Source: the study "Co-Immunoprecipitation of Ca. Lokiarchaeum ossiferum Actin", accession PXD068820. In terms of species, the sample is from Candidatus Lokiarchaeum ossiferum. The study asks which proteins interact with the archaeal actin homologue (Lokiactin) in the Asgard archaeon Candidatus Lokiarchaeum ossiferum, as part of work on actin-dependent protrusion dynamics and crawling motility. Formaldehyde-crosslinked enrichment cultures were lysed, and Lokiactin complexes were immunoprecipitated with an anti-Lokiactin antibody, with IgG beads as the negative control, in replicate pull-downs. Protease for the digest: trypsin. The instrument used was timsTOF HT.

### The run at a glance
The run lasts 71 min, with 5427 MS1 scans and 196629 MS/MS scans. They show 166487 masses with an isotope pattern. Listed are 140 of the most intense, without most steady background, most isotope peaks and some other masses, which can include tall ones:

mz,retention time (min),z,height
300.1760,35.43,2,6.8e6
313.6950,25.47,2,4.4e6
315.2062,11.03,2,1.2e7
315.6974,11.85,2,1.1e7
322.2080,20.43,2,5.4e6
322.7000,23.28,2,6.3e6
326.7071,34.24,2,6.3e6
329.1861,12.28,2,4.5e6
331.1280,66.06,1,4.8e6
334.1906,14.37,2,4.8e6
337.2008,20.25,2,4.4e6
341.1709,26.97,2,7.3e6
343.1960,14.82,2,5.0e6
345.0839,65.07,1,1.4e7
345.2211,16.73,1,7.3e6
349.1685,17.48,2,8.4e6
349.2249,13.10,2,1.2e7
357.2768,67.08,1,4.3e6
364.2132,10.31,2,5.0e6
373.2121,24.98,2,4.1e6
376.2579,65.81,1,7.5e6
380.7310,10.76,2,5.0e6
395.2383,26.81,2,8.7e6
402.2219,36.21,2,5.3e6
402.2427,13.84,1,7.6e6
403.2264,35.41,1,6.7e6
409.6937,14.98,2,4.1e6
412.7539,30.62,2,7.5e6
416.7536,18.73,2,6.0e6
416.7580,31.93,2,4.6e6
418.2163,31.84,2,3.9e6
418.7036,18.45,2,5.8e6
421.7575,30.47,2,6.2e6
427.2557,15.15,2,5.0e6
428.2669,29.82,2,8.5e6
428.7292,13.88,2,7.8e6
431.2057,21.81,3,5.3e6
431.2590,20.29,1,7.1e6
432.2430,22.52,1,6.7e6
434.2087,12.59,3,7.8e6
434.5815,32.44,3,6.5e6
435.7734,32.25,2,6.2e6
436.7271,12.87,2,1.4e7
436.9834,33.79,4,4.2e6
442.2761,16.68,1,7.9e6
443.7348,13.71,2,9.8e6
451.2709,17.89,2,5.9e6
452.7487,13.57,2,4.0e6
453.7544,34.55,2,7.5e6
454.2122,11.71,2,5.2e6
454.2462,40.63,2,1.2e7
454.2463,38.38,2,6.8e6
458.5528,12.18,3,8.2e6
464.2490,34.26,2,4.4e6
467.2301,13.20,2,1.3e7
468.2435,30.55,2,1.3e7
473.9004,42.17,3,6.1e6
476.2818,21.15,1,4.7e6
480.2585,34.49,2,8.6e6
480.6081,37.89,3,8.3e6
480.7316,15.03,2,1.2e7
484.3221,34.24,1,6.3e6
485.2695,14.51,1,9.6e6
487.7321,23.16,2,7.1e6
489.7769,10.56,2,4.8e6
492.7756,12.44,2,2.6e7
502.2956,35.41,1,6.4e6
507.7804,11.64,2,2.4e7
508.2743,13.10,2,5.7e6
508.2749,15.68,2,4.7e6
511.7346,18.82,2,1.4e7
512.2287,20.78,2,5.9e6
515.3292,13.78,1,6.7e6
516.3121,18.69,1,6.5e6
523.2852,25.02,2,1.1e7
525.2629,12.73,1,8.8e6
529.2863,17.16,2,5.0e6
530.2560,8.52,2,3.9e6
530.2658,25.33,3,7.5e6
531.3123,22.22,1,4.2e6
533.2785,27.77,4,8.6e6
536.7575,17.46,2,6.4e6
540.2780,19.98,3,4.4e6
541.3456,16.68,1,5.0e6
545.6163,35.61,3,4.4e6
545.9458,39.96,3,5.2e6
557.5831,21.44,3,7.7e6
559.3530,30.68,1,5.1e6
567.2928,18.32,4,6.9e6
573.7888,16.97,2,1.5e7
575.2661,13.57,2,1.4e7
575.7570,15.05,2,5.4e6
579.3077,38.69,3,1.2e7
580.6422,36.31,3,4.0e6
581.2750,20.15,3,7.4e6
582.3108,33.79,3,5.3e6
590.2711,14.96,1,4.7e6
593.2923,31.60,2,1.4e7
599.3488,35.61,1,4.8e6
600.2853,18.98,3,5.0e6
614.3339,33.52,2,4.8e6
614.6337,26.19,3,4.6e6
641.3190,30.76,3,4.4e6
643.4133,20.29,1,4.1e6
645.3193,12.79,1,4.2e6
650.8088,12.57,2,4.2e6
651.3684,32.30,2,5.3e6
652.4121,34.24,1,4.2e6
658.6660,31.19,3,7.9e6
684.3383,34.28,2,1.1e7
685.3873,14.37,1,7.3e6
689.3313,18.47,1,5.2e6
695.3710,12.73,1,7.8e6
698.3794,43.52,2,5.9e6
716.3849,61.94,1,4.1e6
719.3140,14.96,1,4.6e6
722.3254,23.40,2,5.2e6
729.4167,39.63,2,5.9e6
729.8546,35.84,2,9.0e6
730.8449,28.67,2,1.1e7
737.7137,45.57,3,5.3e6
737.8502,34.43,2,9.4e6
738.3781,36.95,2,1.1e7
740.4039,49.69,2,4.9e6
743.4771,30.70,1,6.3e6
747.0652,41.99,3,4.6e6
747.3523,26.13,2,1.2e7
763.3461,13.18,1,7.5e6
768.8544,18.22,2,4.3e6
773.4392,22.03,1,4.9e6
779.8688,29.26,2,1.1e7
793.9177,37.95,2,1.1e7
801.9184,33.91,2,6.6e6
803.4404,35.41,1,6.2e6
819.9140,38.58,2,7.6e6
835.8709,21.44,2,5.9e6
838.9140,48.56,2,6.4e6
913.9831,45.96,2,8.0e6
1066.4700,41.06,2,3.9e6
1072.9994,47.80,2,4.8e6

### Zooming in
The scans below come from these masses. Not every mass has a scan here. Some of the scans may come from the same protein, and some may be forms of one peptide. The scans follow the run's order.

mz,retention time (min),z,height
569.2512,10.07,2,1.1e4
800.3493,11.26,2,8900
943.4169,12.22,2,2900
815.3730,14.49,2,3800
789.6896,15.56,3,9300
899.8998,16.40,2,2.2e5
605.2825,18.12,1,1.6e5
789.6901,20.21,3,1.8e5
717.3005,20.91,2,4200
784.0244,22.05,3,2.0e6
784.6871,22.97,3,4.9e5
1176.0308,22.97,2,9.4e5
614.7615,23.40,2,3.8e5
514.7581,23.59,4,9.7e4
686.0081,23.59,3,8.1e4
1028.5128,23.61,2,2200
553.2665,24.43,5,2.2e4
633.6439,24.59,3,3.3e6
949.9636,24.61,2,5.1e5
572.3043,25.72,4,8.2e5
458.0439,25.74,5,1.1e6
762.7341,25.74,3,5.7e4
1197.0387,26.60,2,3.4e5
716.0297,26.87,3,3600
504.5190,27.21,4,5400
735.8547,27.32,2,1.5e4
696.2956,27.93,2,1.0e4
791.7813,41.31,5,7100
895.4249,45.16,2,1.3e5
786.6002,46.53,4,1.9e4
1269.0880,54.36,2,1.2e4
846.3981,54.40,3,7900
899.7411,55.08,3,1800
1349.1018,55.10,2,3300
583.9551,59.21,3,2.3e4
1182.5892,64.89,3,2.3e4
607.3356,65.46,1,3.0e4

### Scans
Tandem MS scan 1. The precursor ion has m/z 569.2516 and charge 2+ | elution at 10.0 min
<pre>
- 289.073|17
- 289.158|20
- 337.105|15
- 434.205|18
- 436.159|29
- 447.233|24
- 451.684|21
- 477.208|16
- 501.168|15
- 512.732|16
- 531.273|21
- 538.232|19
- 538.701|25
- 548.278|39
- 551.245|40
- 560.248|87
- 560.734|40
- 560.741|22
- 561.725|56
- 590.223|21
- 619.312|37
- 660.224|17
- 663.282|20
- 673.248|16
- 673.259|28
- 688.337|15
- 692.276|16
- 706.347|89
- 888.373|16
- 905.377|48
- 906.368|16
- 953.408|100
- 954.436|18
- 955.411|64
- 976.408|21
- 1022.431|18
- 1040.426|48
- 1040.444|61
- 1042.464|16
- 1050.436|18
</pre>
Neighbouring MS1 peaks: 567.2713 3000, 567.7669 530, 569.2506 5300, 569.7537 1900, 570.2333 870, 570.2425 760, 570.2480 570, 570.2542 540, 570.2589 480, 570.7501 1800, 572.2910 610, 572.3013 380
What each peak is:
289.158  y2+ +NR
447.233  y4+ +GT
548.278  y5+ +T
619.312  y6+ +A
706.347  y7+ +S
953.408  y9+ +SC(cam)
477.208  y9++
1040.444  y10+ +S
590.223  b6+
688.337  y7-H2O+
1022.431  y10-H2O+
673.259  b7-H2O+
560.248  precursor-H2O++
560.741  precursor-NH3++
Match: PSSC(cam)SATGTNR
Chance of being right: 99%
Protein: Protease 1 (P15636, Achromobacter lyticus), a common contaminant

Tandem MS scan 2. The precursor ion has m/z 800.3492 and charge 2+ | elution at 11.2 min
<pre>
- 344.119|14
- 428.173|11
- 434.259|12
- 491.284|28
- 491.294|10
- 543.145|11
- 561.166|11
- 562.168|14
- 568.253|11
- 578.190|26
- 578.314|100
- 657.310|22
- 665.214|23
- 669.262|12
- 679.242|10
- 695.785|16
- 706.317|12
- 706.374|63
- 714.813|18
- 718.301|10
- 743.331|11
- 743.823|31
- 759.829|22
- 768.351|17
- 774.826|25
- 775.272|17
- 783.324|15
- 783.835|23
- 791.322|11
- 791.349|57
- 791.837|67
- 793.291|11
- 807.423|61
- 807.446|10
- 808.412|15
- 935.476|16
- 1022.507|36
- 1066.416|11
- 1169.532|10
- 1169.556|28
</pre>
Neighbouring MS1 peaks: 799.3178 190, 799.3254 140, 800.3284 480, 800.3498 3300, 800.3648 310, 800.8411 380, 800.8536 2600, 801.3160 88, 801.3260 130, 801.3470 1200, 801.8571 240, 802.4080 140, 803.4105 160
What each peak is:
434.259  y4+
491.284  y5+ +G
578.314  y6+ +S
706.374  y7+ +Q
807.423  y8+ +T
935.476  y9+ +Q
1022.507  y10+ +S
1169.556  y11+ +M(ox)
657.310  y13++ +GS
714.813  y14++ +D
743.331  y15++ +G
344.119  b4+
578.190  b6+ +SM(ox)
665.214  b7+ +S
793.291  b8+ +Q
706.317  y14-NH3++
561.166  b6-NH3+
775.272  b8-H2O+
768.351  precursor-CH4SO++
791.349  precursor-H2O++
791.837  precursor-NH3++
Match: NGDGSM(ox)SQTQSGSTVK
Chance of being right: 99%
Protein: Protease 1 (P15636, Achromobacter lyticus), a common contaminant

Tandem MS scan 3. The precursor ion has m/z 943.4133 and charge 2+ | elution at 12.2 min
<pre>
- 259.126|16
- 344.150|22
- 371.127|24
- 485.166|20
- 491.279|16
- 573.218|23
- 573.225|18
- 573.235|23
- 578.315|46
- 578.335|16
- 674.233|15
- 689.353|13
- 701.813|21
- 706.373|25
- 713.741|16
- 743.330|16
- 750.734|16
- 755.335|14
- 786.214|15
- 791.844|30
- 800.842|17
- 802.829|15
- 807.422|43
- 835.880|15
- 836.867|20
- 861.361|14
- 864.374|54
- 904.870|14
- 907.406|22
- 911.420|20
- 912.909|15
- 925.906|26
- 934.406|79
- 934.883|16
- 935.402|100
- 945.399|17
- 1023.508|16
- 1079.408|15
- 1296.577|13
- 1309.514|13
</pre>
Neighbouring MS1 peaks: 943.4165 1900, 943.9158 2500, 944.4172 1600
Relative to scan 2, this peptide measures about 286.13 Da heavier. Shared peaks include scan 2's y5+, y6+, y7+, y8+ and y15++. Moved by the same mass: scan 2's b8+ to 1079.408 (b12+ here).
What each peak is:
491.279  y5+
578.315  y6+ +S
706.373  y7+ +Q
807.422  y8+ +T
743.330  y15++
864.374  y18++ +GAN
573.225  b7+
1079.408  b12+
689.353  y7-NH3+
1296.577  y13-NH3+
791.844  y16-NH3++
911.420  precursor-CH4SO++
934.406  precursor-H2O++
Match: ASGANGDGSM(ox)SQTQSGSTVK
Chance of being right: 90%
Protein: Protease 1 (P15636, Achromobacter lyticus), a common contaminant

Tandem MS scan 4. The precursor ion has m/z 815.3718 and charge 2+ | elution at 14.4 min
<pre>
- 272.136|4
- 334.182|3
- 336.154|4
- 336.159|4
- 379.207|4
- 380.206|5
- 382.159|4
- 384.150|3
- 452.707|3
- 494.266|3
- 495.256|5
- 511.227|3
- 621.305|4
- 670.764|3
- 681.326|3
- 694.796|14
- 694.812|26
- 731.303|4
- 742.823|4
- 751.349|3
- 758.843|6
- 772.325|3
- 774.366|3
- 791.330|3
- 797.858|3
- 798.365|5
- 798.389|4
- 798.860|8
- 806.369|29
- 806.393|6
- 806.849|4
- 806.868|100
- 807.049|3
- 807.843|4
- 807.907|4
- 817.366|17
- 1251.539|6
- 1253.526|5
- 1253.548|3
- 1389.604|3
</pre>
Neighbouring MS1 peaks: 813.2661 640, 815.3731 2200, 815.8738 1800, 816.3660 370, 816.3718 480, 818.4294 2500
What each peak is:
1251.539  y13+
694.796  y14++ +H
751.349  y15++ +L
379.207  b3+ +QLH
272.136  y2-NH3+
742.823  y15-NH3++
806.369  precursor-H2O++
806.868  precursor-NH3++
Match: QLHGGPSSC(cam)SATGTNR
Chance of being right: 60%
Not ruled out: something else (40%)
Protein: Protease 1 (P15636, Achromobacter lyticus), a common contaminant, if the peptide is right

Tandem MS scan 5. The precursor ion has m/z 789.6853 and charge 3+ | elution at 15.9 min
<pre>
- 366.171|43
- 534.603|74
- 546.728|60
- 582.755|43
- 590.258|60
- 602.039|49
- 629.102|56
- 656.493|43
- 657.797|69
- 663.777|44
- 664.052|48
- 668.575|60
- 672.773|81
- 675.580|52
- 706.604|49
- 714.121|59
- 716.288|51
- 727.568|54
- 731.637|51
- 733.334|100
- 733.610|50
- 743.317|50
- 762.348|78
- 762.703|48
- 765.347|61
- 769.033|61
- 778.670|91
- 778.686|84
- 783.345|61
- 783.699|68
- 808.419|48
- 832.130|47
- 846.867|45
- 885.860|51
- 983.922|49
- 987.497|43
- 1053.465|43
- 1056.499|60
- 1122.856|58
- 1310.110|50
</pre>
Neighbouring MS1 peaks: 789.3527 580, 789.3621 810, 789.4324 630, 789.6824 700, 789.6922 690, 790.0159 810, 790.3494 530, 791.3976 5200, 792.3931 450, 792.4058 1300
What each peak is: no assignments
Match: not identified

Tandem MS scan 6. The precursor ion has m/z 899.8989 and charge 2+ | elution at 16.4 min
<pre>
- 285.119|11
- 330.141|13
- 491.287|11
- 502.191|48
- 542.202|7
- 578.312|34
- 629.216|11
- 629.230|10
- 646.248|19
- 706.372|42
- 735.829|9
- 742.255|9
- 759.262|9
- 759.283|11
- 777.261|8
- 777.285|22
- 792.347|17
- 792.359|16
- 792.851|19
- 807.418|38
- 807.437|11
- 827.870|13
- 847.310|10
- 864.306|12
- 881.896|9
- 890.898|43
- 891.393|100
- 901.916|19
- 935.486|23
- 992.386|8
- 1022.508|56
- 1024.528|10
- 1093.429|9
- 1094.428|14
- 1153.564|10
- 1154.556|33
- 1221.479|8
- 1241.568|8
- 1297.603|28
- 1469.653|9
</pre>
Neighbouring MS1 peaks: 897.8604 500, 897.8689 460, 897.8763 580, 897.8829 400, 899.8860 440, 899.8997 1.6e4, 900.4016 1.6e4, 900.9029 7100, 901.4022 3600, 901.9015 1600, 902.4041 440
Compared with scan 3, this peptide measures about 87.03 Da lighter. The peaks in common include that scan's y5+, y6+, y7+ and y8+. Shifted by that mass: scan 3's b12+ to 992.386 (b11+ here).
What each peak is:
491.287  y5+
578.312  y6+ +S
706.372  y7+ +Q
807.418  y8+ +T
935.486  y9+ +Q
1022.508  y10+ +S
1153.564  y11+ +M
1297.603  y13+ +GS
1469.653  y15+ +GD
792.347  y16++ +N
827.870  y17++ +A
330.141  b4+
502.191  b6+ +GD
646.248  b8+ +GS
777.285  b9+ +M
864.306  b10+ +S
992.386  b11+ +Q
1093.429  b12+ +T
1221.479  b13+ +Q
629.216  b8-NH3+
759.283  b9-H2O+
890.898  precursor-H2O++
891.393  precursor-NH3++
792.851  y16++ isotope
Match: SGANGDGSMSQTQSGSTVK
Chance of being right: 99%
Protein: Protease 1 (P15636, Achromobacter lyticus), a common contaminant

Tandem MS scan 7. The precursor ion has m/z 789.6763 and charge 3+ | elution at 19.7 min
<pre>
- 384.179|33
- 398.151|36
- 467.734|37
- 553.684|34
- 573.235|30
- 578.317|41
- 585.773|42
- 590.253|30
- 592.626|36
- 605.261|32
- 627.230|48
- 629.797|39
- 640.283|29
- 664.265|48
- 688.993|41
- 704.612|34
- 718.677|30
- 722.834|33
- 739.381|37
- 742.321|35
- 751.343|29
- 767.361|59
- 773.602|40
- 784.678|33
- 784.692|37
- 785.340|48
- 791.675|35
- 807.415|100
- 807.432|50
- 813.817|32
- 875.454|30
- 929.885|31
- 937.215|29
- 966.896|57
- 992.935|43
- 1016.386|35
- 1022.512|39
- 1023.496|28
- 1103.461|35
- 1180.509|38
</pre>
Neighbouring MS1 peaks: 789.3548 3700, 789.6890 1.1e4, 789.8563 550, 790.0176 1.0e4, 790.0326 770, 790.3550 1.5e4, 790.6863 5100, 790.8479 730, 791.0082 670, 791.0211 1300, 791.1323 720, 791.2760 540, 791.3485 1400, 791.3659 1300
What each peak is:
578.317  y6+
807.415  y8+ +TQ
1022.512  y10+ +SQ
767.361  b9+
1180.509  b14-H2O+
Match: APNTPASGAN(deam)GDGSM(ox)SQTQSGSTVK
Chance of being right: 35%
Not ruled out: APNTPASGANGDGSM(ox)SQTQSGSTVK via the M+1 peak (10%); APN(deam)TPASGANGDGSM(ox)SQTQSGSTVK (10%); something else (45%)
Protein: Protease 1 (P15636, Achromobacter lyticus), a common contaminant, if the peptide is right

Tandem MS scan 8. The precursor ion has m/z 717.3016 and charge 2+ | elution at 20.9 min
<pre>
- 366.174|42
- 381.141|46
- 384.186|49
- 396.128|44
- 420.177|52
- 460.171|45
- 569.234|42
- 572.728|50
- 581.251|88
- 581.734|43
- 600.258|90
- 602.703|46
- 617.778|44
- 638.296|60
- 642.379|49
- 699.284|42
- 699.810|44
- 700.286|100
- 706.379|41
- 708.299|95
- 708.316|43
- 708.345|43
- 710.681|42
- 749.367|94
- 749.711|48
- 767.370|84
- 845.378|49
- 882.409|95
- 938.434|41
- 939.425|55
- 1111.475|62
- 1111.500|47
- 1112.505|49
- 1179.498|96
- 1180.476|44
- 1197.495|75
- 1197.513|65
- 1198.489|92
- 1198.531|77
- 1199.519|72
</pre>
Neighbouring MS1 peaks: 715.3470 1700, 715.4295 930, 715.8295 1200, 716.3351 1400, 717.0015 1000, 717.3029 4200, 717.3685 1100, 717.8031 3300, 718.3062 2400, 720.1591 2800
What each peak is:
381.141  y4+
384.186  b4+
767.370  b9+
938.434  b11+ +NG
1197.513  b14+ +DGS
366.174  b4-H2O+
749.367  b9-H2O+
1179.498  b14-H2O+
1180.476  b14-NH3+
708.299  precursor-H2O++
Match: APNTPASGANGDGSMS
Chance of being right: 85%
Not ruled out: something else (15%)
Protein: Protease 1 (P15636, Achromobacter lyticus), a common contaminant

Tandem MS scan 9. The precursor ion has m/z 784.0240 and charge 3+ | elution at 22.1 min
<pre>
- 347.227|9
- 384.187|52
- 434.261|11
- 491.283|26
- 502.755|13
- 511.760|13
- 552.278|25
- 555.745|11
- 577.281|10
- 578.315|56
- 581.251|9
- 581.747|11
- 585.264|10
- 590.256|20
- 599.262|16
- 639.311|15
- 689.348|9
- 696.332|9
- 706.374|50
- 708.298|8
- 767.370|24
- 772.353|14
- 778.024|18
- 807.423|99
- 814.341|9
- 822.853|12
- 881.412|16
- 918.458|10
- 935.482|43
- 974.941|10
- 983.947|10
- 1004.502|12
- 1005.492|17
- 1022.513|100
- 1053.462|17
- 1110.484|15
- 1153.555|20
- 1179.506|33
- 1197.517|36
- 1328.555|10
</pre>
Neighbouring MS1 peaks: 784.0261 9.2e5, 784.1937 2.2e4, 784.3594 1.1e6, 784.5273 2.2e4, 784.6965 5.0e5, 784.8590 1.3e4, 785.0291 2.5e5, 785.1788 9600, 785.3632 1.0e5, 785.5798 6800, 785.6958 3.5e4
Compared with scan 6, this peptide measures about 551.27 Da heavier. The peaks in common include that scan's y5+, y6+, y7+, y8+, y9+, y10+ and y11+. Shifted by that mass: scan 6's b4+ to 881.412 (b10+ here), b6+ to 1053.462 (b12+ here), b8+ to 1197.517 (b14+ here), b9+ to 1328.555 (b15+ here).
What each peak is:
347.227  y3+ +TVK
434.261  y4+ +S
491.283  y5+ +G
578.315  y6+ +S
706.374  y7+ +Q
807.423  y8+ +T
935.482  y9+ +Q
1022.513  y10+ +S
511.760  y10++
1153.555  y11+ +M
577.281  y11++
983.947  y21++
384.187  b4+
552.278  b6+ +PA
639.311  b7+ +S
696.332  b8+ +G
767.370  b9+ +A
881.412  b10+ +N
1053.462  b12+ +GD
1110.484  b13+ +G
1197.517  b14+ +S
1328.555  b15+ +M
689.348  y7-NH3+
918.458  y9-NH3+
1004.502  y10-H2O+
1005.492  y10-NH3+
502.755  y10-H2O++
974.941  y21-H2O++
1179.506  b14-H2O+
778.024  precursor-H2O+++
Match: APNTPASGANGDGSMSQTQSGSTVK
Chance of being right: 98%
Protein: Protease 1 (P15636, Achromobacter lyticus), a common contaminant

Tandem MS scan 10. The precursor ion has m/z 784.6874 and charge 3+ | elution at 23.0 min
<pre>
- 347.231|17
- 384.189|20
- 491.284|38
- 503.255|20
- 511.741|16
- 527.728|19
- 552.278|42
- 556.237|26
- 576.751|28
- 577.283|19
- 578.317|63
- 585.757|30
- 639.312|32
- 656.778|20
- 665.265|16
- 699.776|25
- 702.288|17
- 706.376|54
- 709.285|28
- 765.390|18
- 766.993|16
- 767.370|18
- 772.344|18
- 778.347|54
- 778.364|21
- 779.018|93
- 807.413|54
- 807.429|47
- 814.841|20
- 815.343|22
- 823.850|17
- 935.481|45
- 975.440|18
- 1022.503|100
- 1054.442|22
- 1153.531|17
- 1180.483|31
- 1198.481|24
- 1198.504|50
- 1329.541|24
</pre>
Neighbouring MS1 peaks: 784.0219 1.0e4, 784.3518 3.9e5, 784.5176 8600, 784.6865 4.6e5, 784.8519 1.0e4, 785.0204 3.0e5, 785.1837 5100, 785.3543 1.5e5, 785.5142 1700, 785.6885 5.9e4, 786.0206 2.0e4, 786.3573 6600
What each peak is:
347.231  y3+ +TVK
491.284  y5+ +GS
578.317  y6+ +S
706.376  y7+ +Q
807.413  y8+ +T
935.481  y9+ +Q
1022.503  y10+ +S
577.283  y11++ +M
384.189  b4+
552.278  b6+ +PA
639.312  b7+ +S
767.370  b9+ +GA
1054.442  b12+ +N(deam)GD
1198.504  b14+ +GS
1329.541  b15+ +M
975.440  y21-H2O++
1180.483  b14-H2O+
778.347  precursor-H2O+++
Match: APNTPASGAN(deam)GDGSMSQTQSGSTVK via the M+1 peak
Chance of being right: 90%
Protein: Protease 1 (P15636, Achromobacter lyticus), a common contaminant

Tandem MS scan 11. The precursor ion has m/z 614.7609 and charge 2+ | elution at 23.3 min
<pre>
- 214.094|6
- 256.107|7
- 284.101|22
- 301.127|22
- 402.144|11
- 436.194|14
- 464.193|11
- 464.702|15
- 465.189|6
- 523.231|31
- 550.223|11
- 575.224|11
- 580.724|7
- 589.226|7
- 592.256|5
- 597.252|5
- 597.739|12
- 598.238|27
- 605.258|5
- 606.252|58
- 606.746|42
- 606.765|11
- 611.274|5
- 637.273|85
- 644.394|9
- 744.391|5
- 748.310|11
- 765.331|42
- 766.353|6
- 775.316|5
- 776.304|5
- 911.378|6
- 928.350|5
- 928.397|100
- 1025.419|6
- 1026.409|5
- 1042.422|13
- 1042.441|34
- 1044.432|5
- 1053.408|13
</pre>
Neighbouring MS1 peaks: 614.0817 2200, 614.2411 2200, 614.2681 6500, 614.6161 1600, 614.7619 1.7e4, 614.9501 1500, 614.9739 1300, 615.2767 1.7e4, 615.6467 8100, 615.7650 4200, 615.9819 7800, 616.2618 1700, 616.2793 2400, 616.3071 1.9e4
What each peak is:
436.194  y3+ +TC(cam)R
523.231  y4+ +S
637.273  y5+ +N
765.331  y6+ +Q
928.397  y7+ +Y
464.702  y7++
1042.441  y8+ +N
301.127  b2+ +WN
464.193  b3+ +Y
592.256  b4+ +Q
748.310  y6-NH3+
911.378  y7-NH3+
1025.419  y8-NH3+
284.101  b2-NH3+
575.224  b4-NH3+
775.316  b6-H2O+
776.304  b6-NH3+
606.252  precursor-NH3++
Match: WNYQNSTC(cam)R
Chance of being right: 99%
Protein: Protease 1 (P15636, Achromobacter lyticus), a common contaminant

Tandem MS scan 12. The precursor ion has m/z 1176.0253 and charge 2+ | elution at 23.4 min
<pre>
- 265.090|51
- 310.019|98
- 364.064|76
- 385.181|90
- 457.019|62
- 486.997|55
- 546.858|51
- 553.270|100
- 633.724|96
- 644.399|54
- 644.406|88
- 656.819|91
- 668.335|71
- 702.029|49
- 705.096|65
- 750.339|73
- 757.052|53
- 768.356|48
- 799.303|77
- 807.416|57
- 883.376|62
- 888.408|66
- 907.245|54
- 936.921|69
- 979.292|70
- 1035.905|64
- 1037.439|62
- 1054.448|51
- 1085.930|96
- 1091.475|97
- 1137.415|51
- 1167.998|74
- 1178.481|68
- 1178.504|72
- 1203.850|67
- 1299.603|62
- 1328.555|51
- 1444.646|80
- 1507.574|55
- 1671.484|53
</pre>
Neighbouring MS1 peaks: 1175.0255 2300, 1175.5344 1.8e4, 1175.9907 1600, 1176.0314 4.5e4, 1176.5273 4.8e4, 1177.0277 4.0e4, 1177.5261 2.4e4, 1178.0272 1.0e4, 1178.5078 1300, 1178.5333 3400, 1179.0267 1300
What each peak is:
807.416  y8+
553.270  b6+
768.356  b9+ +SGA
1054.448  b12+ +NGD
750.339  b9-H2O+
Match: APN(deam)TPASGANGDGSMSQTQSGSTVK
Chance of being right: 30%
Not ruled out: APNTPASGAN(deam)GDGSMSQTQSGSTVK (15%); something else (55%)
Positional isomers that this scan does not fully resolve.
Protein: Protease 1 (P15636, Achromobacter lyticus), a common contaminant, if the peptide is right

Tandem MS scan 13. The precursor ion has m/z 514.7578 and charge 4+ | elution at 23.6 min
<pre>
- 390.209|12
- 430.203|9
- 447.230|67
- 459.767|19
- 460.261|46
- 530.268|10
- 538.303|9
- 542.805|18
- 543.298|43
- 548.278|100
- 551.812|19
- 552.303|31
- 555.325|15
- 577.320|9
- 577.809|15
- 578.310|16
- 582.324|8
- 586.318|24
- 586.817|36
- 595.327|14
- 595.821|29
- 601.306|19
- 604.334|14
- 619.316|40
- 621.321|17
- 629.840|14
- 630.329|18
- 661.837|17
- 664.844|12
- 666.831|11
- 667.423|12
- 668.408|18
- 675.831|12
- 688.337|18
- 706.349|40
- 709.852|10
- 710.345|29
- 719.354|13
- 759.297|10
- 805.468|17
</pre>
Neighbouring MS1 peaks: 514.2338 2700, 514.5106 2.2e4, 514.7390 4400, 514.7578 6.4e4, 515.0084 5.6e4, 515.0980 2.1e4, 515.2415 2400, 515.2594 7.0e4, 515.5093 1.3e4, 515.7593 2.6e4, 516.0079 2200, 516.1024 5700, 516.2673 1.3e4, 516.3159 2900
Compared with scan 1, the neutral mass is about 918.51 Da heavier. Shared peaks include scan 1's y4+, y5+, y6+ and y7+.
What each peak is:
390.209  y3+ +TNR
447.230  y4+ +G
548.278  y5+ +T
619.316  y6+ +A
706.349  y7+ +S
555.325  b5+
668.408  b6+ +L
805.468  b7+ +H
460.261  b9++ +GG
552.303  b11++ +PS
595.821  b12++ +S
675.831  b13++ +C(cam)
719.354  b14++ +S
430.203  y4-NH3+
530.268  y5-H2O+
601.306  y6-H2O+
688.337  y7-H2O+
538.303  b5-NH3+
543.298  b11-H2O++
586.817  b12-H2O++
666.831  b13-H2O++
710.345  b14-H2O++
Match: RVLGQ(deam)LHGGPSSC(cam)SATGTNR
Chance of being right: 90%
Protein: Protease 1 (P15636, Achromobacter lyticus), a common contaminant

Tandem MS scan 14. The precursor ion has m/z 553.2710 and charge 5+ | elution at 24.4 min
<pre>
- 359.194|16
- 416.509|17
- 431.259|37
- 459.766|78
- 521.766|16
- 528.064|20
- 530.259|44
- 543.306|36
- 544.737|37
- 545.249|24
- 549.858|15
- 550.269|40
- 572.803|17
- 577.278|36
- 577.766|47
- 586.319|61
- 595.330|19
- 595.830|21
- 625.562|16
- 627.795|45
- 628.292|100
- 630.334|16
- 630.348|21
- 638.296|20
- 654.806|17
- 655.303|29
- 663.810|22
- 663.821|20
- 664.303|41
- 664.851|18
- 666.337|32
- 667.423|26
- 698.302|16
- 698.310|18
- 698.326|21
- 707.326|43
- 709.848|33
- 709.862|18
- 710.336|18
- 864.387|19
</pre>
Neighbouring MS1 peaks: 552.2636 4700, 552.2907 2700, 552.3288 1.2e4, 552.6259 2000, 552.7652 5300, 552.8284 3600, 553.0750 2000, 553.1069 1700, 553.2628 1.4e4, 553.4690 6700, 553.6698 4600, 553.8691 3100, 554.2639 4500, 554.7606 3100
What each peak is:
638.296  y5+
577.766  y10++
628.292  y11++ +T
663.810  y12++ +A
707.326  y13++ +S
667.423  b6+
431.259  b8++ +HG
459.766  b9++ +G
595.330  b12++ +PSS
654.806  y12-H2O++
655.303  y12-NH3++
698.326  y13-H2O++
586.319  b12-H2O++
666.337  b13-H2O++
709.862  b14-H2O++
595.830  b12++ isotope
Match: RVLGQLHGGPSSC(cam)SATGTN(deam)RSDQYGR
Chance of being right: 70%
Not ruled out: RVLGQLHGGPSSC(cam)SATGTNRSDQ(deam)YGR (5%); something else (25%)
Positional isomers that this scan does not fully resolve.
Protein: Protease 1 (P15636, Achromobacter lyticus), a common contaminant, if the peptide is right

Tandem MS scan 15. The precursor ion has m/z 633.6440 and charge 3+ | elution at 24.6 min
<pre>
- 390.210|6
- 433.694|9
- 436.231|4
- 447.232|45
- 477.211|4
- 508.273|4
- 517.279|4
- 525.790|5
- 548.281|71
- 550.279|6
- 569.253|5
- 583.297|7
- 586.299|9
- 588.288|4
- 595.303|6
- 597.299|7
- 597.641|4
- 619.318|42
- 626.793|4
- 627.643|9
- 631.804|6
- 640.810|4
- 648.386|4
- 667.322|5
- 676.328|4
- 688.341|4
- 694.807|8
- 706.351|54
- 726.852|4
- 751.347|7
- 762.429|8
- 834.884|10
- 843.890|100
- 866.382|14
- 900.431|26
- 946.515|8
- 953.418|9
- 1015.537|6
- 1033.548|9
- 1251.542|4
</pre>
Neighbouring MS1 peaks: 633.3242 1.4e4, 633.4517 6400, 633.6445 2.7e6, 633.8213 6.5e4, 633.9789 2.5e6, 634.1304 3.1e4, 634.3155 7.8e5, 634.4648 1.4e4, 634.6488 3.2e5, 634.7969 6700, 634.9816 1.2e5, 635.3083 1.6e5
Against scan 1, the neutral mass is about 761.42 Da heavier. Shared peaks include that scan's y4+, y5+, y6+, y7+, y9+ and y9++.
What each peak is:
390.210  y3+ +TNR
447.232  y4+ +G
548.281  y5+ +T
619.318  y6+ +A
706.351  y7+ +S
866.382  y8+ +C(cam)
433.694  y8++
953.418  y9+ +S
477.211  y9++
569.253  y11++ +PS
1251.542  y13+ +GG
694.807  y14++ +H
751.347  y15++ +L
843.890  y17++ +GQ
900.431  y18++ +L
648.386  b6+
762.429  b8+ +GG
946.515  b10+ +PS
1033.548  b11+ +S
517.279  b11++
640.810  b13++ +C(cam)S
676.328  b14++ +A
726.852  b15++ +T
688.341  y7-H2O+
834.884  y17-H2O++
1015.537  b11-H2O+
508.273  b11-H2O++
588.288  b12-H2O++
631.804  b13-H2O++
667.322  b14-H2O++
627.643  precursor-H2O+++
436.231  int(GQLH)
Match: VLGQLHGGPSSC(cam)SATGTNR
Chance of being right: 99%
Protein: Protease 1 (P15636, Achromobacter lyticus), a common contaminant

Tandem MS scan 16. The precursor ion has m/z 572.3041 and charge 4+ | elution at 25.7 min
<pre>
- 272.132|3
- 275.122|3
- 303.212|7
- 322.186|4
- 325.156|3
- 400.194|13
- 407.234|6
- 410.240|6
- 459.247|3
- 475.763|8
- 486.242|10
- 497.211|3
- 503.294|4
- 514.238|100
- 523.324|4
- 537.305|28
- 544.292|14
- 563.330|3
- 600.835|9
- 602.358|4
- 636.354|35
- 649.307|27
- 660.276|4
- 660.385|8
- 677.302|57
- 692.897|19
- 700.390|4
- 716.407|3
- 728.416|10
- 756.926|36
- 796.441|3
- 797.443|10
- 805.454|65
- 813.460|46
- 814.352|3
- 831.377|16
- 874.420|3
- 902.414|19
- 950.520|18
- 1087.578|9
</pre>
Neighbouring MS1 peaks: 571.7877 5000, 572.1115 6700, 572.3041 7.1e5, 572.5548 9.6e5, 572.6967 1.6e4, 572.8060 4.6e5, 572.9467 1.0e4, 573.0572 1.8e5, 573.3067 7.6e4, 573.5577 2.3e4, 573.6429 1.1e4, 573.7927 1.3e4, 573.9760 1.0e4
What each peak is:
303.212  y2+ +KR
503.294  y4+ +AE
602.358  y5+ +V
716.407  y6+ +N
813.460  y7+ +P
407.234  y7++
950.520  y8+ +H
475.763  y8++
1087.578  y9+ +H
544.292  y9++
600.835  y10++ +I
636.354  y11++ +A
692.897  y12++ +I
728.416  y13++ +A
756.926  y14++ +G
805.454  y15++ +P
537.305  y15+++
400.194  b3+ +RDQ
514.238  b4+ +N
677.302  b5+ +Y
831.377  b7+ +PG
902.414  b8+ +A
796.441  y7-NH3+
497.211  b4-NH3+
660.276  b5-NH3+
814.352  b7-NH3+
486.242  a4+
649.307  a5+
874.420  a8+
322.186  int(AIH)
410.240  int(PGAIA)
459.247  int(AIHH)
523.324  int(PGAIAI)
Match: RDQNYPGAIAIHHPNVAEKR
Chance of being right: 99%
Protein: Protease 1 (P15636, Achromobacter lyticus), a common contaminant

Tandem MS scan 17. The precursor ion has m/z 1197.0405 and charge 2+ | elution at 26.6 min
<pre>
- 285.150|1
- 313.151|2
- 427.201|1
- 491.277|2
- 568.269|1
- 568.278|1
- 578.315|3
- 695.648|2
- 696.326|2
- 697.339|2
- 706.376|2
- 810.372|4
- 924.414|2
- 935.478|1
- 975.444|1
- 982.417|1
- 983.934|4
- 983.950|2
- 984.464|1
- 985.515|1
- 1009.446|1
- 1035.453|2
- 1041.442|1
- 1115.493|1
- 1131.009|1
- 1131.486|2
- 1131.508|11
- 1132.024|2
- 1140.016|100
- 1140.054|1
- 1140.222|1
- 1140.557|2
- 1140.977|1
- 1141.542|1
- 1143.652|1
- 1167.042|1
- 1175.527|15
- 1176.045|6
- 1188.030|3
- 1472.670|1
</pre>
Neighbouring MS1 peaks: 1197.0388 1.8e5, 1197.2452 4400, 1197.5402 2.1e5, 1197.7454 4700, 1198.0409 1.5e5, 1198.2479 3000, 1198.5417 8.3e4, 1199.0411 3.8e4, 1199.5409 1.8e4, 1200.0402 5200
What each peak is:
491.277  y5+
578.315  y6+ +S
706.376  y7+ +Q
935.478  y9+ +QT
983.950  y21++
1140.016  y24++ +PNT
427.201  b4+
810.372  b9+
924.414  b10+ +N
975.444  y21-NH3++
1131.009  y24-H2O++
1131.508  y24-NH3++
1188.030  precursor-H2O++
313.151  int(PNT)
568.278  int(PNTPAS)
Match: (carb)-APNTPASGANGDGSMSQTQSGSTVK
Chance of being right: 40%
Not ruled out: something else (60%)
Protein: Protease 1 (P15636, Achromobacter lyticus), a common contaminant, if the peptide is right

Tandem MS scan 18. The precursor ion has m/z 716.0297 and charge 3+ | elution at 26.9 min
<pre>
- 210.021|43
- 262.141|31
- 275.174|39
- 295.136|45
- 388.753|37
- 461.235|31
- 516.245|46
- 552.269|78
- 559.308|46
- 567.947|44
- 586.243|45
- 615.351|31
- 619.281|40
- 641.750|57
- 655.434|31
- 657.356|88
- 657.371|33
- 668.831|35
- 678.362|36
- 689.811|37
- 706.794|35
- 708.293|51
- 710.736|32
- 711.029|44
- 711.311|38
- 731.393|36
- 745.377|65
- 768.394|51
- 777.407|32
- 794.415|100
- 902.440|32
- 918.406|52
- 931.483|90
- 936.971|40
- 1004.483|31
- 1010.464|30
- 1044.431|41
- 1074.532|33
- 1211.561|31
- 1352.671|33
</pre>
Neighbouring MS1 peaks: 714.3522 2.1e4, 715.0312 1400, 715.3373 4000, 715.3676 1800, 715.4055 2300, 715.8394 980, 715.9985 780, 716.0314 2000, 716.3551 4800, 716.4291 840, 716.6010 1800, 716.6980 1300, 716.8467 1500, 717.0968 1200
What each peak is:
657.356  y6+
794.415  y7+ +H
931.483  y8+ +H
918.406  b8+
516.245  b9++ +I
1352.671  b12+ +AIH
Match: RDQNYP(ox)GAIAIHHPNVAEK
Chance of being right: 35%
Not ruled out: something else (65%)
Protein: Protease 1 (P15636, Achromobacter lyticus), a common contaminant, if the peptide is right

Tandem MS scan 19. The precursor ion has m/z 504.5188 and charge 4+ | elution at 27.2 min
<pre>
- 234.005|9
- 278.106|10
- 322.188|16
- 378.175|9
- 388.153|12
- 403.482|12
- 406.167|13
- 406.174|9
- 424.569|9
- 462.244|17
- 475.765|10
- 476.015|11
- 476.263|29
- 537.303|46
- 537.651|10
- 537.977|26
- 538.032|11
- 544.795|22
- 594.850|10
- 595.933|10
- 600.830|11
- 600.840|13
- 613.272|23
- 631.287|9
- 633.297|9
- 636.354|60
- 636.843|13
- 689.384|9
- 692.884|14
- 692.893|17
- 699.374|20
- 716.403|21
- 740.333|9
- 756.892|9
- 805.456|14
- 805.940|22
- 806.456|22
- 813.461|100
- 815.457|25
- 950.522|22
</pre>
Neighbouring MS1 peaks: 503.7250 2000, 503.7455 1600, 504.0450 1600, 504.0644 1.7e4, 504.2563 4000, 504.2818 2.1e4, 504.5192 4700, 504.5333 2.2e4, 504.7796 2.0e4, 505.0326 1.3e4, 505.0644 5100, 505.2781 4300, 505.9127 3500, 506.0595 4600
Relative to scan 16, this peptide measures about 271.14 Da lighter. Recurring here: scan 16's y7+, y8+, y8++, y10++, y11++, y12++, y15++ and y15+++. Shifted by that mass: that scan's b8+ to 631.287 (b6+ here).
What each peak is:
716.403  y6+
813.461  y7+ +P
950.522  y8+ +H
475.765  y8++
600.830  y10++ +IH
636.354  y11++ +A
424.569  y11+++
692.893  y12++ +I
805.456  y15++ +PGA
537.303  y15+++
406.174  b3+ +QNY
631.287  b6+ +PGA
756.892  b14++
699.374  y6-NH3+
613.272  b6-H2O+
378.175  a3+
322.188  int(AIH)
Match: QNYPGAIAIHHPNVAEKR
Chance of being right: 90%
Protein: Protease 1 (P15636, Achromobacter lyticus), a common contaminant

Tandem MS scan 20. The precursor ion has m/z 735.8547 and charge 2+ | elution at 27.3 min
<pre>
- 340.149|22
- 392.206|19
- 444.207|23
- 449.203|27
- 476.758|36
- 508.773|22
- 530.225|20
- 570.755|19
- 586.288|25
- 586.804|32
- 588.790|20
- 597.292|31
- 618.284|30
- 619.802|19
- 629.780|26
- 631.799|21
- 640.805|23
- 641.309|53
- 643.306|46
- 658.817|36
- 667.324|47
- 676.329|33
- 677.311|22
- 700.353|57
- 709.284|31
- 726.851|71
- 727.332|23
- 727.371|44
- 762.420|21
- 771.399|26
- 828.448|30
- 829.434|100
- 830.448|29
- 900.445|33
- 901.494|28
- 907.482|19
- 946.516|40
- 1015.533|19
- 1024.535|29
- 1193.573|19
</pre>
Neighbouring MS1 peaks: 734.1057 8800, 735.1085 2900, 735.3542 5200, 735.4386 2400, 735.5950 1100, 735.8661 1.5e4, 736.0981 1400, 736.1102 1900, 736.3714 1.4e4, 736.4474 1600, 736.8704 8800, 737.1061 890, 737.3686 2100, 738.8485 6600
Against scan 15, this peptide measures about 428.22 Da lighter. Recurring here: scan 15's b8+, b10+, b13++ and b14++. Shifted by that mass, divided by the ion's charge: that scan's y17++ to 629.780 (y13++ here).
What each peak is:
709.284  y7+
629.780  y13++
762.420  b8+
946.516  b10+ +PS
1193.573  b12+ +SC(cam)
597.292  b12++
640.805  b13++ +S
676.329  b14++ +A
677.311  y14-H2O++
1015.533  b11-H2O+
631.799  b13-H2O++
667.324  b14-H2O++
726.851  precursor-H2O++
727.332  precursor-NH3++
Match: VLGQLHGGPSSC(cam)SAT
Chance of being right: 80%
Not ruled out: something else (20%)
Protein: Protease 1 (P15636, Achromobacter lyticus), a common contaminant, if the peptide is right

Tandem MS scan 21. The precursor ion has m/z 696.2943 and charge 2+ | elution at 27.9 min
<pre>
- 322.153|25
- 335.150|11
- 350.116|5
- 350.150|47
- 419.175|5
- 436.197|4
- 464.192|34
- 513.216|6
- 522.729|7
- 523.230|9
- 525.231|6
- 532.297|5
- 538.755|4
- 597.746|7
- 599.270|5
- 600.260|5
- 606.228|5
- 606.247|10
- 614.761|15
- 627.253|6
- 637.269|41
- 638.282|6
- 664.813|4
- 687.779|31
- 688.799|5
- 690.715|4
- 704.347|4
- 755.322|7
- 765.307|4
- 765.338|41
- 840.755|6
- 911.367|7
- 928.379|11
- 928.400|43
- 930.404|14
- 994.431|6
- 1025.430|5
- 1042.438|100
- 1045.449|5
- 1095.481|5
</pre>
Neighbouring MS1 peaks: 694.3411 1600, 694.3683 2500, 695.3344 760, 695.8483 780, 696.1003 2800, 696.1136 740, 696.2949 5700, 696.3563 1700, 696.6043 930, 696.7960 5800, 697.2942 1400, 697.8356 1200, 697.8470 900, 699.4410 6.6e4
Compared with scan 11, this peptide measures about 163.07 Da heavier. Recurring here: that scan's y3+, y4+, y5+, y6+, y7+ and y8+. Shifted by that mass: that scan's b2+ to 464.192 (b3+ here), b3+ to 627.253 (b4+ here), b4+ to 755.322 (b5+ here).
What each peak is:
335.150  y2+ +C(cam)R
436.197  y3+ +T
523.230  y4+ +S
637.269  y5+ +N
765.338  y6+ +Q
928.400  y7+ +Y
1042.438  y8+ +N
614.761  y9++ +W
350.150  b2+ +YW
464.192  b3+ +N
627.253  b4+ +Y
755.322  b5+ +Q
419.175  y3-NH3+
911.367  y7-NH3+
513.216  y8-NH3++
606.247  y9-NH3++
322.153  a2+
687.779  precursor-NH3++
Match: YWNYQNSTC(cam)R
Chance of being right: 99%
Protein: Protease 1 (P15636, Achromobacter lyticus), a common contaminant

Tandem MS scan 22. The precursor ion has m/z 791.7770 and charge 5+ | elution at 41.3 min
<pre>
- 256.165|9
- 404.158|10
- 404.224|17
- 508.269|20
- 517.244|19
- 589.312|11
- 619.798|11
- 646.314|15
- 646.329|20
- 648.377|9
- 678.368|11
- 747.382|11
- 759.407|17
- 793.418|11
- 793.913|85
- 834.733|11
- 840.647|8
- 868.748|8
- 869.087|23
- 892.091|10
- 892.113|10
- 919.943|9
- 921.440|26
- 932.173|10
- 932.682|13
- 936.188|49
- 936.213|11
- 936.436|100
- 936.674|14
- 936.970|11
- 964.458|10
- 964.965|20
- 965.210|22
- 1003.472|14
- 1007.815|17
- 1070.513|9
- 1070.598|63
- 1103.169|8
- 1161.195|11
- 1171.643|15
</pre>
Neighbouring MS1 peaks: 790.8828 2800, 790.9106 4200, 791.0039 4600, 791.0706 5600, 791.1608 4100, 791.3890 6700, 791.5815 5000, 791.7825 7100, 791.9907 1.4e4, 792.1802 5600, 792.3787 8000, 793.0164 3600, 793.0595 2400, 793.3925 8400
What each peak is:
404.224  y4+
589.312  y7+ +GGA
646.329  y8+ +G
747.382  y9+ +T
834.733  y24+++
892.091  y26+++ +AT
1003.472  y29+++ +SC(cam)S
648.377  b6+
1007.815  b29+++
508.269  b11-H2O++
Match: VLGQLHGGPSSC(cam)SATGTNRSDQYGRVFTSWTGGGAAASR via the M+1 peak
Chance of being right: 25%
Not ruled out: VLGQLHGGPSSC(cam)SATGTNRSDQ(deam)YGRVFTSWTGGGAAASR (15%); VLGQLHGGPSSC(cam)SATGTN(deam)RSDQYGRVFTSWTGGGAAASR (10%); something else (50%)
Protein: Protease 1 (P15636, Achromobacter lyticus), a common contaminant, if the peptide is right

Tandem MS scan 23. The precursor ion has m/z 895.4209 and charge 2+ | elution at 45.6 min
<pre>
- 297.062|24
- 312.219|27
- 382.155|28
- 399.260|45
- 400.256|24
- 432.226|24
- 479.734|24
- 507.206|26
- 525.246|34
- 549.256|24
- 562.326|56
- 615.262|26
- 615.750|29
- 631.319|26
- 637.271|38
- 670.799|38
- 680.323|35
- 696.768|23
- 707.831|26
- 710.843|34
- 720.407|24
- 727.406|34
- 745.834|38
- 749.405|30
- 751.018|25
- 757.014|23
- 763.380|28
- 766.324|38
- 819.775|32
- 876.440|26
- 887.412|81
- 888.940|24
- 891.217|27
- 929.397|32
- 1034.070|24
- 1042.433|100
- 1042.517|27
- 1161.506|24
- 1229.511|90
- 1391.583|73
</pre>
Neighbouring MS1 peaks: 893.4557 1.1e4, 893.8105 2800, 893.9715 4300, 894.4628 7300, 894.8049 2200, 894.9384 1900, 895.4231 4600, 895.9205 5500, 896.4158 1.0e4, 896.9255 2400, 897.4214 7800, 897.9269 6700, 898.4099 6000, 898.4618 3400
What each peak is:
637.271  y5+
1042.433  y8+ +NYQ
1391.583  y10+ +YW
745.834  y11++ +V
399.260  b4+
562.326  b5+ +Y
Match: SIVVYWNYQNSTC(cam)R
Chance of being right: 75%
Not ruled out: something else (25%)
Protein: Protease 1 (P15636, Achromobacter lyticus), a common contaminant, if the peptide is right

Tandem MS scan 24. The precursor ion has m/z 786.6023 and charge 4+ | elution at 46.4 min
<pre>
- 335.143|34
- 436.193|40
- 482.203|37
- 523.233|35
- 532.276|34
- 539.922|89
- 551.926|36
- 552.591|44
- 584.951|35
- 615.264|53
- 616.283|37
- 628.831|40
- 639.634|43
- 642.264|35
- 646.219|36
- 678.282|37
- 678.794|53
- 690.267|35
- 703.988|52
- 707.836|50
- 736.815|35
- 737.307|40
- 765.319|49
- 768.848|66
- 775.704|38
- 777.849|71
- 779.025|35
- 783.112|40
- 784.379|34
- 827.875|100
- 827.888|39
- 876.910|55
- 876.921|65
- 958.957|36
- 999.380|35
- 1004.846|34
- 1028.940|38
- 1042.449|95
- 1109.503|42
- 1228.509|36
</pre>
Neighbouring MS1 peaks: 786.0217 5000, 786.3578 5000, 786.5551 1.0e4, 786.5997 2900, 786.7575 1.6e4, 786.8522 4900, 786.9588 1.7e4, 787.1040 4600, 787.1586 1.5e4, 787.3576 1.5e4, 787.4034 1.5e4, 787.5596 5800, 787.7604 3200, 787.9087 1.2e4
Relative to scan 21, the neutral mass is about 1751.81 Da heavier. The peaks in common include scan 21's y2+, y3+, y4+ and y8+.
What each peak is:
335.143  y2+ +C(cam)R
436.193  y3+ +T
523.233  y4+ +S
765.319  y6+ +QN
1042.449  y8+ +NY
1228.509  y9+ +W
642.264  b13++
777.849  b16++ +ASI
551.926  b17+++ +V
876.910  b18++ +V
584.951  b18+++
736.815  y11-H2O++
737.307  y11-NH3++
768.848  b16-H2O++
Match: TAHHC(cam)GMGTASTAASIVVYWNYQNSTC(cam)R
Chance of being right: 90%
Protein: Protease 1 (P15636, Achromobacter lyticus), a common contaminant

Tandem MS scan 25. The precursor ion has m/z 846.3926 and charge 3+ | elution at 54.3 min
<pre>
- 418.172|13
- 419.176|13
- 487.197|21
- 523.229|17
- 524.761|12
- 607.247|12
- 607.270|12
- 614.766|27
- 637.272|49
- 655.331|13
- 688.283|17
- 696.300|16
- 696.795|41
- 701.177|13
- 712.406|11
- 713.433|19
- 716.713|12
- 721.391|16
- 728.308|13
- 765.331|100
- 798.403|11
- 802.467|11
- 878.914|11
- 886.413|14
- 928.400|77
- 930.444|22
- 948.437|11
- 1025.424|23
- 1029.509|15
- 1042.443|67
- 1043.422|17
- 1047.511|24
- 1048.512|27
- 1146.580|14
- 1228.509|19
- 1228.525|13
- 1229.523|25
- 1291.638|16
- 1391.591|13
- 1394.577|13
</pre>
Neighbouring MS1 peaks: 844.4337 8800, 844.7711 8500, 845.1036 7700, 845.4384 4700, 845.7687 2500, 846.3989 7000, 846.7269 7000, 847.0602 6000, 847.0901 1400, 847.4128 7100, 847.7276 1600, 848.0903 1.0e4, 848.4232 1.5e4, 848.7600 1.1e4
Compared with scan 24, the neutral mass is about 606.22 Da lighter. Recurring here: that scan's y4+, y6+, y8+ and y9+.
What each peak is:
523.229  y4+
637.272  y5+ +N
765.331  y6+ +Q
928.400  y7+ +Y
1042.443  y8+ +N
1228.509  y9+ +W
614.766  y9++
1391.591  y10+ +Y
696.300  y10++
418.172  b5+
948.437  b11+
1047.511  b12+ +V
1146.580  b13+ +V
419.176  y3-NH3+
1025.424  y8-NH3+
886.413  y14-H2O++
487.197  b6-H2O+
930.444  b11-H2O+
1029.509  b12-H2O+
1291.638  b14-H2O+
1048.512  b12+ isotope
1229.523  y9+ isotope
Match: GMGTASTAASIVVYWNYQNSTC(cam)R
Chance of being right: 90%
Protein: Protease 1 (P15636, Achromobacter lyticus), a common contaminant

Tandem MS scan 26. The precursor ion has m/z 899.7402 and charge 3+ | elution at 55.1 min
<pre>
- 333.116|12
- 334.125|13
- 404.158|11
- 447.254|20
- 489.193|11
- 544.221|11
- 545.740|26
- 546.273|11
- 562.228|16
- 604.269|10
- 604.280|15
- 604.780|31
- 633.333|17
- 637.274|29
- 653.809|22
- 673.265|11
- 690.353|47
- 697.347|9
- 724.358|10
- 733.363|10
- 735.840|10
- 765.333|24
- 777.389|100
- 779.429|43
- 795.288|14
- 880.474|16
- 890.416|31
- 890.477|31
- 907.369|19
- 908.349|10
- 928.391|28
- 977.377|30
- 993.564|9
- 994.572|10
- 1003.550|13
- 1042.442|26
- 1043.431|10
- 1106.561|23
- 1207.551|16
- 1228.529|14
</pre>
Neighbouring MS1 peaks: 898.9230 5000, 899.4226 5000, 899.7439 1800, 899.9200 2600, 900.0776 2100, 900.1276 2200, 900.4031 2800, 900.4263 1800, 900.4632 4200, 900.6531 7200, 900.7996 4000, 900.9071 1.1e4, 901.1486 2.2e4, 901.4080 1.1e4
Against scan 25, this peptide measures about 160.04 Da heavier. Shared peaks include that scan's y5+, y6+, y7+, y8+ and y9+. Shifted by that mass: scan 25's b12+ to 1207.551 (b13+ here).
What each peak is:
637.274  y5+
765.333  y6+ +Q
928.391  y7+ +Y
1042.442  y8+ +N
1228.529  y9+ +W
1207.551  b13+
977.377  b11-H2O+
Match: C(cam)GMGTASTAASIVVYWNYQNSTC(cam)R
Chance of being right: 90%
Protein: Protease 1 (P15636, Achromobacter lyticus), a common contaminant

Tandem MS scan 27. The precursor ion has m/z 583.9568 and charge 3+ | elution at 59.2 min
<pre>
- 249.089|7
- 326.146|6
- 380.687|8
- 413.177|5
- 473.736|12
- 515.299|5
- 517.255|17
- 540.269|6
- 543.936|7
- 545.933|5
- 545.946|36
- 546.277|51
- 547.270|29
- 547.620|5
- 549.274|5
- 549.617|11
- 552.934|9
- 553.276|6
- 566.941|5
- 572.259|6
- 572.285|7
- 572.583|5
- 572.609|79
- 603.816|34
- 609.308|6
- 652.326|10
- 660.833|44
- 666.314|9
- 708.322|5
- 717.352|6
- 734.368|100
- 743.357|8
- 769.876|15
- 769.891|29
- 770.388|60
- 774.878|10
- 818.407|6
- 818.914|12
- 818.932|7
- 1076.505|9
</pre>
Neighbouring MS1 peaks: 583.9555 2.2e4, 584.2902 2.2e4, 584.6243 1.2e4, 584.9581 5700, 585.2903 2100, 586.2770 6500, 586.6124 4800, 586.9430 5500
What each peak is:
473.736  y7++
547.270  y8++ +F
603.816  y9++ +L
660.833  y10++ +N
734.368  y11++ +F
769.891  y12++ +A
818.407  y13++ +P
545.946  y13+++
743.357  y6-NH3+
1076.505  y8-NH3+
652.326  y10-NH3++
413.177  b4-NH3+
546.277  y13+++ isotope
Match: NPAFNLFWAGWDRR
Chance of being right: 99%
Protein: Protease 1 (P15636, Achromobacter lyticus), a common contaminant

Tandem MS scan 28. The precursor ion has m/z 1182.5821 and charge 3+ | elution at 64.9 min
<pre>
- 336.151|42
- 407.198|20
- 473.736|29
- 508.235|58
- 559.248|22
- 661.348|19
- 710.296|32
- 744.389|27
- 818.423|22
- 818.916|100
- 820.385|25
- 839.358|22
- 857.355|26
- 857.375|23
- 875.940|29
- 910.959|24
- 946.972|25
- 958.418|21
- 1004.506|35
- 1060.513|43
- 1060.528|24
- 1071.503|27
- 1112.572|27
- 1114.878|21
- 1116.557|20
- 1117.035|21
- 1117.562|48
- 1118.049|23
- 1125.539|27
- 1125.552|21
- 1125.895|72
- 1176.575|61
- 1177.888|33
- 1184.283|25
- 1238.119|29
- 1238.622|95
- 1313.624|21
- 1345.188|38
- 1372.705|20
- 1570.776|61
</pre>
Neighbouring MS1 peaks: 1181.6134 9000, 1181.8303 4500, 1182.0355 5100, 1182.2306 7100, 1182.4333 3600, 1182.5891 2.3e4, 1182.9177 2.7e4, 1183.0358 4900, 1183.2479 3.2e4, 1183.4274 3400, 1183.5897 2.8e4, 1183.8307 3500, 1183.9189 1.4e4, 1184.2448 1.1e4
What each peak is:
473.736  y7++
818.423  y13++
910.959  y15++ +AN
1060.513  y18++ +NNA
1117.035  y19++ +L
1238.119  y21++ +LE
1345.188  y23++ +TL
336.151  b3+ +ATY
407.198  b4+ +A
508.235  b5+ +T
710.296  b7+ +SD
857.375  b8+ +F
958.418  b9+ +T
1071.503  b10+ +L
1313.624  b12+ +LE
839.358  b8-H2O+
1176.575  precursor-H2O+++
Match: ATYATSDFTLLELNNAANPAFNLFWAGWDRR
Chance of being right: 90%
Protein: Protease 1 (P15636, Achromobacter lyticus), a common contaminant

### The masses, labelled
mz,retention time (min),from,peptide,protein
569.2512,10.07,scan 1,PSSC(cam)SATGTNR,"Protease 1 (P15636) of Achromobacter lyticus, a contaminant"
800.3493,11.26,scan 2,NGDGSM(ox)SQTQSGSTVK,"Protease 1 (P15636) of Achromobacter lyticus, a contaminant"
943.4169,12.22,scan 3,ASGANGDGSM(ox)SQTQSGSTVK,"Protease 1 (P15636) of Achromobacter lyticus, a contaminant"
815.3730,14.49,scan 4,QLHGGPSSC(cam)SATGTNR (uncertain),"Protease 1 (P15636) of Achromobacter lyticus, a contaminant, if the peptide is right"
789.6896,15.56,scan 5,no label,-
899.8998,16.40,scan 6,SGANGDGSMSQTQSGSTVK,"Protease 1 (P15636) of Achromobacter lyticus, a contaminant"
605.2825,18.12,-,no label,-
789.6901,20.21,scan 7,APNTPASGAN(deam)GDGSM(ox)SQTQSGSTVK (only a guess),"Protease 1 (P15636) of Achromobacter lyticus, a contaminant, if the peptide is right"
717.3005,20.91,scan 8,APNTPASGANGDGSMS,"Protease 1 (P15636) of Achromobacter lyticus, a contaminant"
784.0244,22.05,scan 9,APNTPASGANGDGSMSQTQSGSTVK,"Protease 1 (P15636) of Achromobacter lyticus, a contaminant"
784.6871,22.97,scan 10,APNTPASGAN(deam)GDGSMSQTQSGSTVK via the M+1 peak,"Protease 1 (P15636) of Achromobacter lyticus, a contaminant"
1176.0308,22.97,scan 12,APN(deam)TPASGANGDGSMSQTQSGSTVK (only a guess),"Protease 1 (P15636) of Achromobacter lyticus, a contaminant, if the peptide is right"
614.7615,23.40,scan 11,WNYQNSTC(cam)R,"Protease 1 (P15636) of Achromobacter lyticus, a contaminant"
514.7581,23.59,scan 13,RVLGQ(deam)LHGGPSSC(cam)SATGTNR,"Protease 1 (P15636) of Achromobacter lyticus, a contaminant"
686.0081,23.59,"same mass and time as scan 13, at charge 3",RVLGQ(deam)LHGGPSSC(cam)SATGTNR,"Protease 1 (P15636) of Achromobacter lyticus, a contaminant"
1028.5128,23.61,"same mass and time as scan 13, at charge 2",RVLGQ(deam)LHGGPSSC(cam)SATGTNR,"Protease 1 (P15636) of Achromobacter lyticus, a contaminant"
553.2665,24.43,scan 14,RVLGQLHGGPSSC(cam)SATGTN(deam)RSDQYGR (uncertain),"Protease 1 (P15636) of Achromobacter lyticus, a contaminant, if the peptide is right"
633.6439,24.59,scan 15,VLGQLHGGPSSC(cam)SATGTNR,"Protease 1 (P15636) of Achromobacter lyticus, a contaminant"
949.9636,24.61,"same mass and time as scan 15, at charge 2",VLGQLHGGPSSC(cam)SATGTNR,"Protease 1 (P15636) of Achromobacter lyticus, a contaminant"
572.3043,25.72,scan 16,RDQNYPGAIAIHHPNVAEKR,"Protease 1 (P15636) of Achromobacter lyticus, a contaminant"
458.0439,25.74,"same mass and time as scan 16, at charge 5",RDQNYPGAIAIHHPNVAEKR,"Protease 1 (P15636) of Achromobacter lyticus, a contaminant"
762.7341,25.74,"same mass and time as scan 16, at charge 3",RDQNYPGAIAIHHPNVAEKR,"Protease 1 (P15636) of Achromobacter lyticus, a contaminant"
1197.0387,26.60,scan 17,(carb)-APNTPASGANGDGSMSQTQSGSTVK (only a guess),"Protease 1 (P15636) of Achromobacter lyticus, a contaminant, if the peptide is right"
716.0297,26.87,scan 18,RDQNYP(ox)GAIAIHHPNVAEK (only a guess),"Protease 1 (P15636) of Achromobacter lyticus, a contaminant, if the peptide is right"
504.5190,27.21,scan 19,QNYPGAIAIHHPNVAEKR,"Protease 1 (P15636) of Achromobacter lyticus, a contaminant"
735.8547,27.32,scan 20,VLGQLHGGPSSC(cam)SAT (uncertain),"Protease 1 (P15636) of Achromobacter lyticus, a contaminant, if the peptide is right"
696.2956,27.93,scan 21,YWNYQNSTC(cam)R,"Protease 1 (P15636) of Achromobacter lyticus, a contaminant"
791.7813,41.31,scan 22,VLGQLHGGPSSC(cam)SATGTNRSDQYGRVFTSWTGGGAAASR via the M+1 peak (only a guess),"Protease 1 (P15636) of Achromobacter lyticus, a contaminant, if the peptide is right"
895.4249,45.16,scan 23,SIVVYWNYQNSTC(cam)R (uncertain),"Protease 1 (P15636) of Achromobacter lyticus, a contaminant, if the peptide is right"
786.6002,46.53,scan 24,TAHHC(cam)GMGTASTAASIVVYWNYQNSTC(cam)R,"Protease 1 (P15636) of Achromobacter lyticus, a contaminant"
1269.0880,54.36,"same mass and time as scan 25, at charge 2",GMGTASTAASIVVYWNYQNSTC(cam)R,"Protease 1 (P15636) of Achromobacter lyticus, a contaminant"
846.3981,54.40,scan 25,GMGTASTAASIVVYWNYQNSTC(cam)R,"Protease 1 (P15636) of Achromobacter lyticus, a contaminant"
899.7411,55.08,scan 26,C(cam)GMGTASTAASIVVYWNYQNSTC(cam)R,"Protease 1 (P15636) of Achromobacter lyticus, a contaminant"
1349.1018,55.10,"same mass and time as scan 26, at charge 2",C(cam)GMGTASTAASIVVYWNYQNSTC(cam)R,"Protease 1 (P15636) of Achromobacter lyticus, a contaminant"
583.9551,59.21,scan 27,NPAFNLFWAGWDRR,"Protease 1 (P15636) of Achromobacter lyticus, a contaminant"
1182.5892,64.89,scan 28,ATYATSDFTLLELNNAANPAFNLFWAGWDRR,"Protease 1 (P15636) of Achromobacter lyticus, a contaminant"
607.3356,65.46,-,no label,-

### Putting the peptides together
- Scans 1, 2, 3, 6, 8, 9, 10, 11, 13, 15, 16, 19, 21, 24, 25, 26, 27 and 28: 17 peptides of Protease 1 (P15636, Achromobacter lyticus), a common contaminant. These scans cover residues 259-361 and 409-428 of its 653 residues. Scans 4, 7, 12, 14, 17, 18, 20, 22 and 23 may belong here too.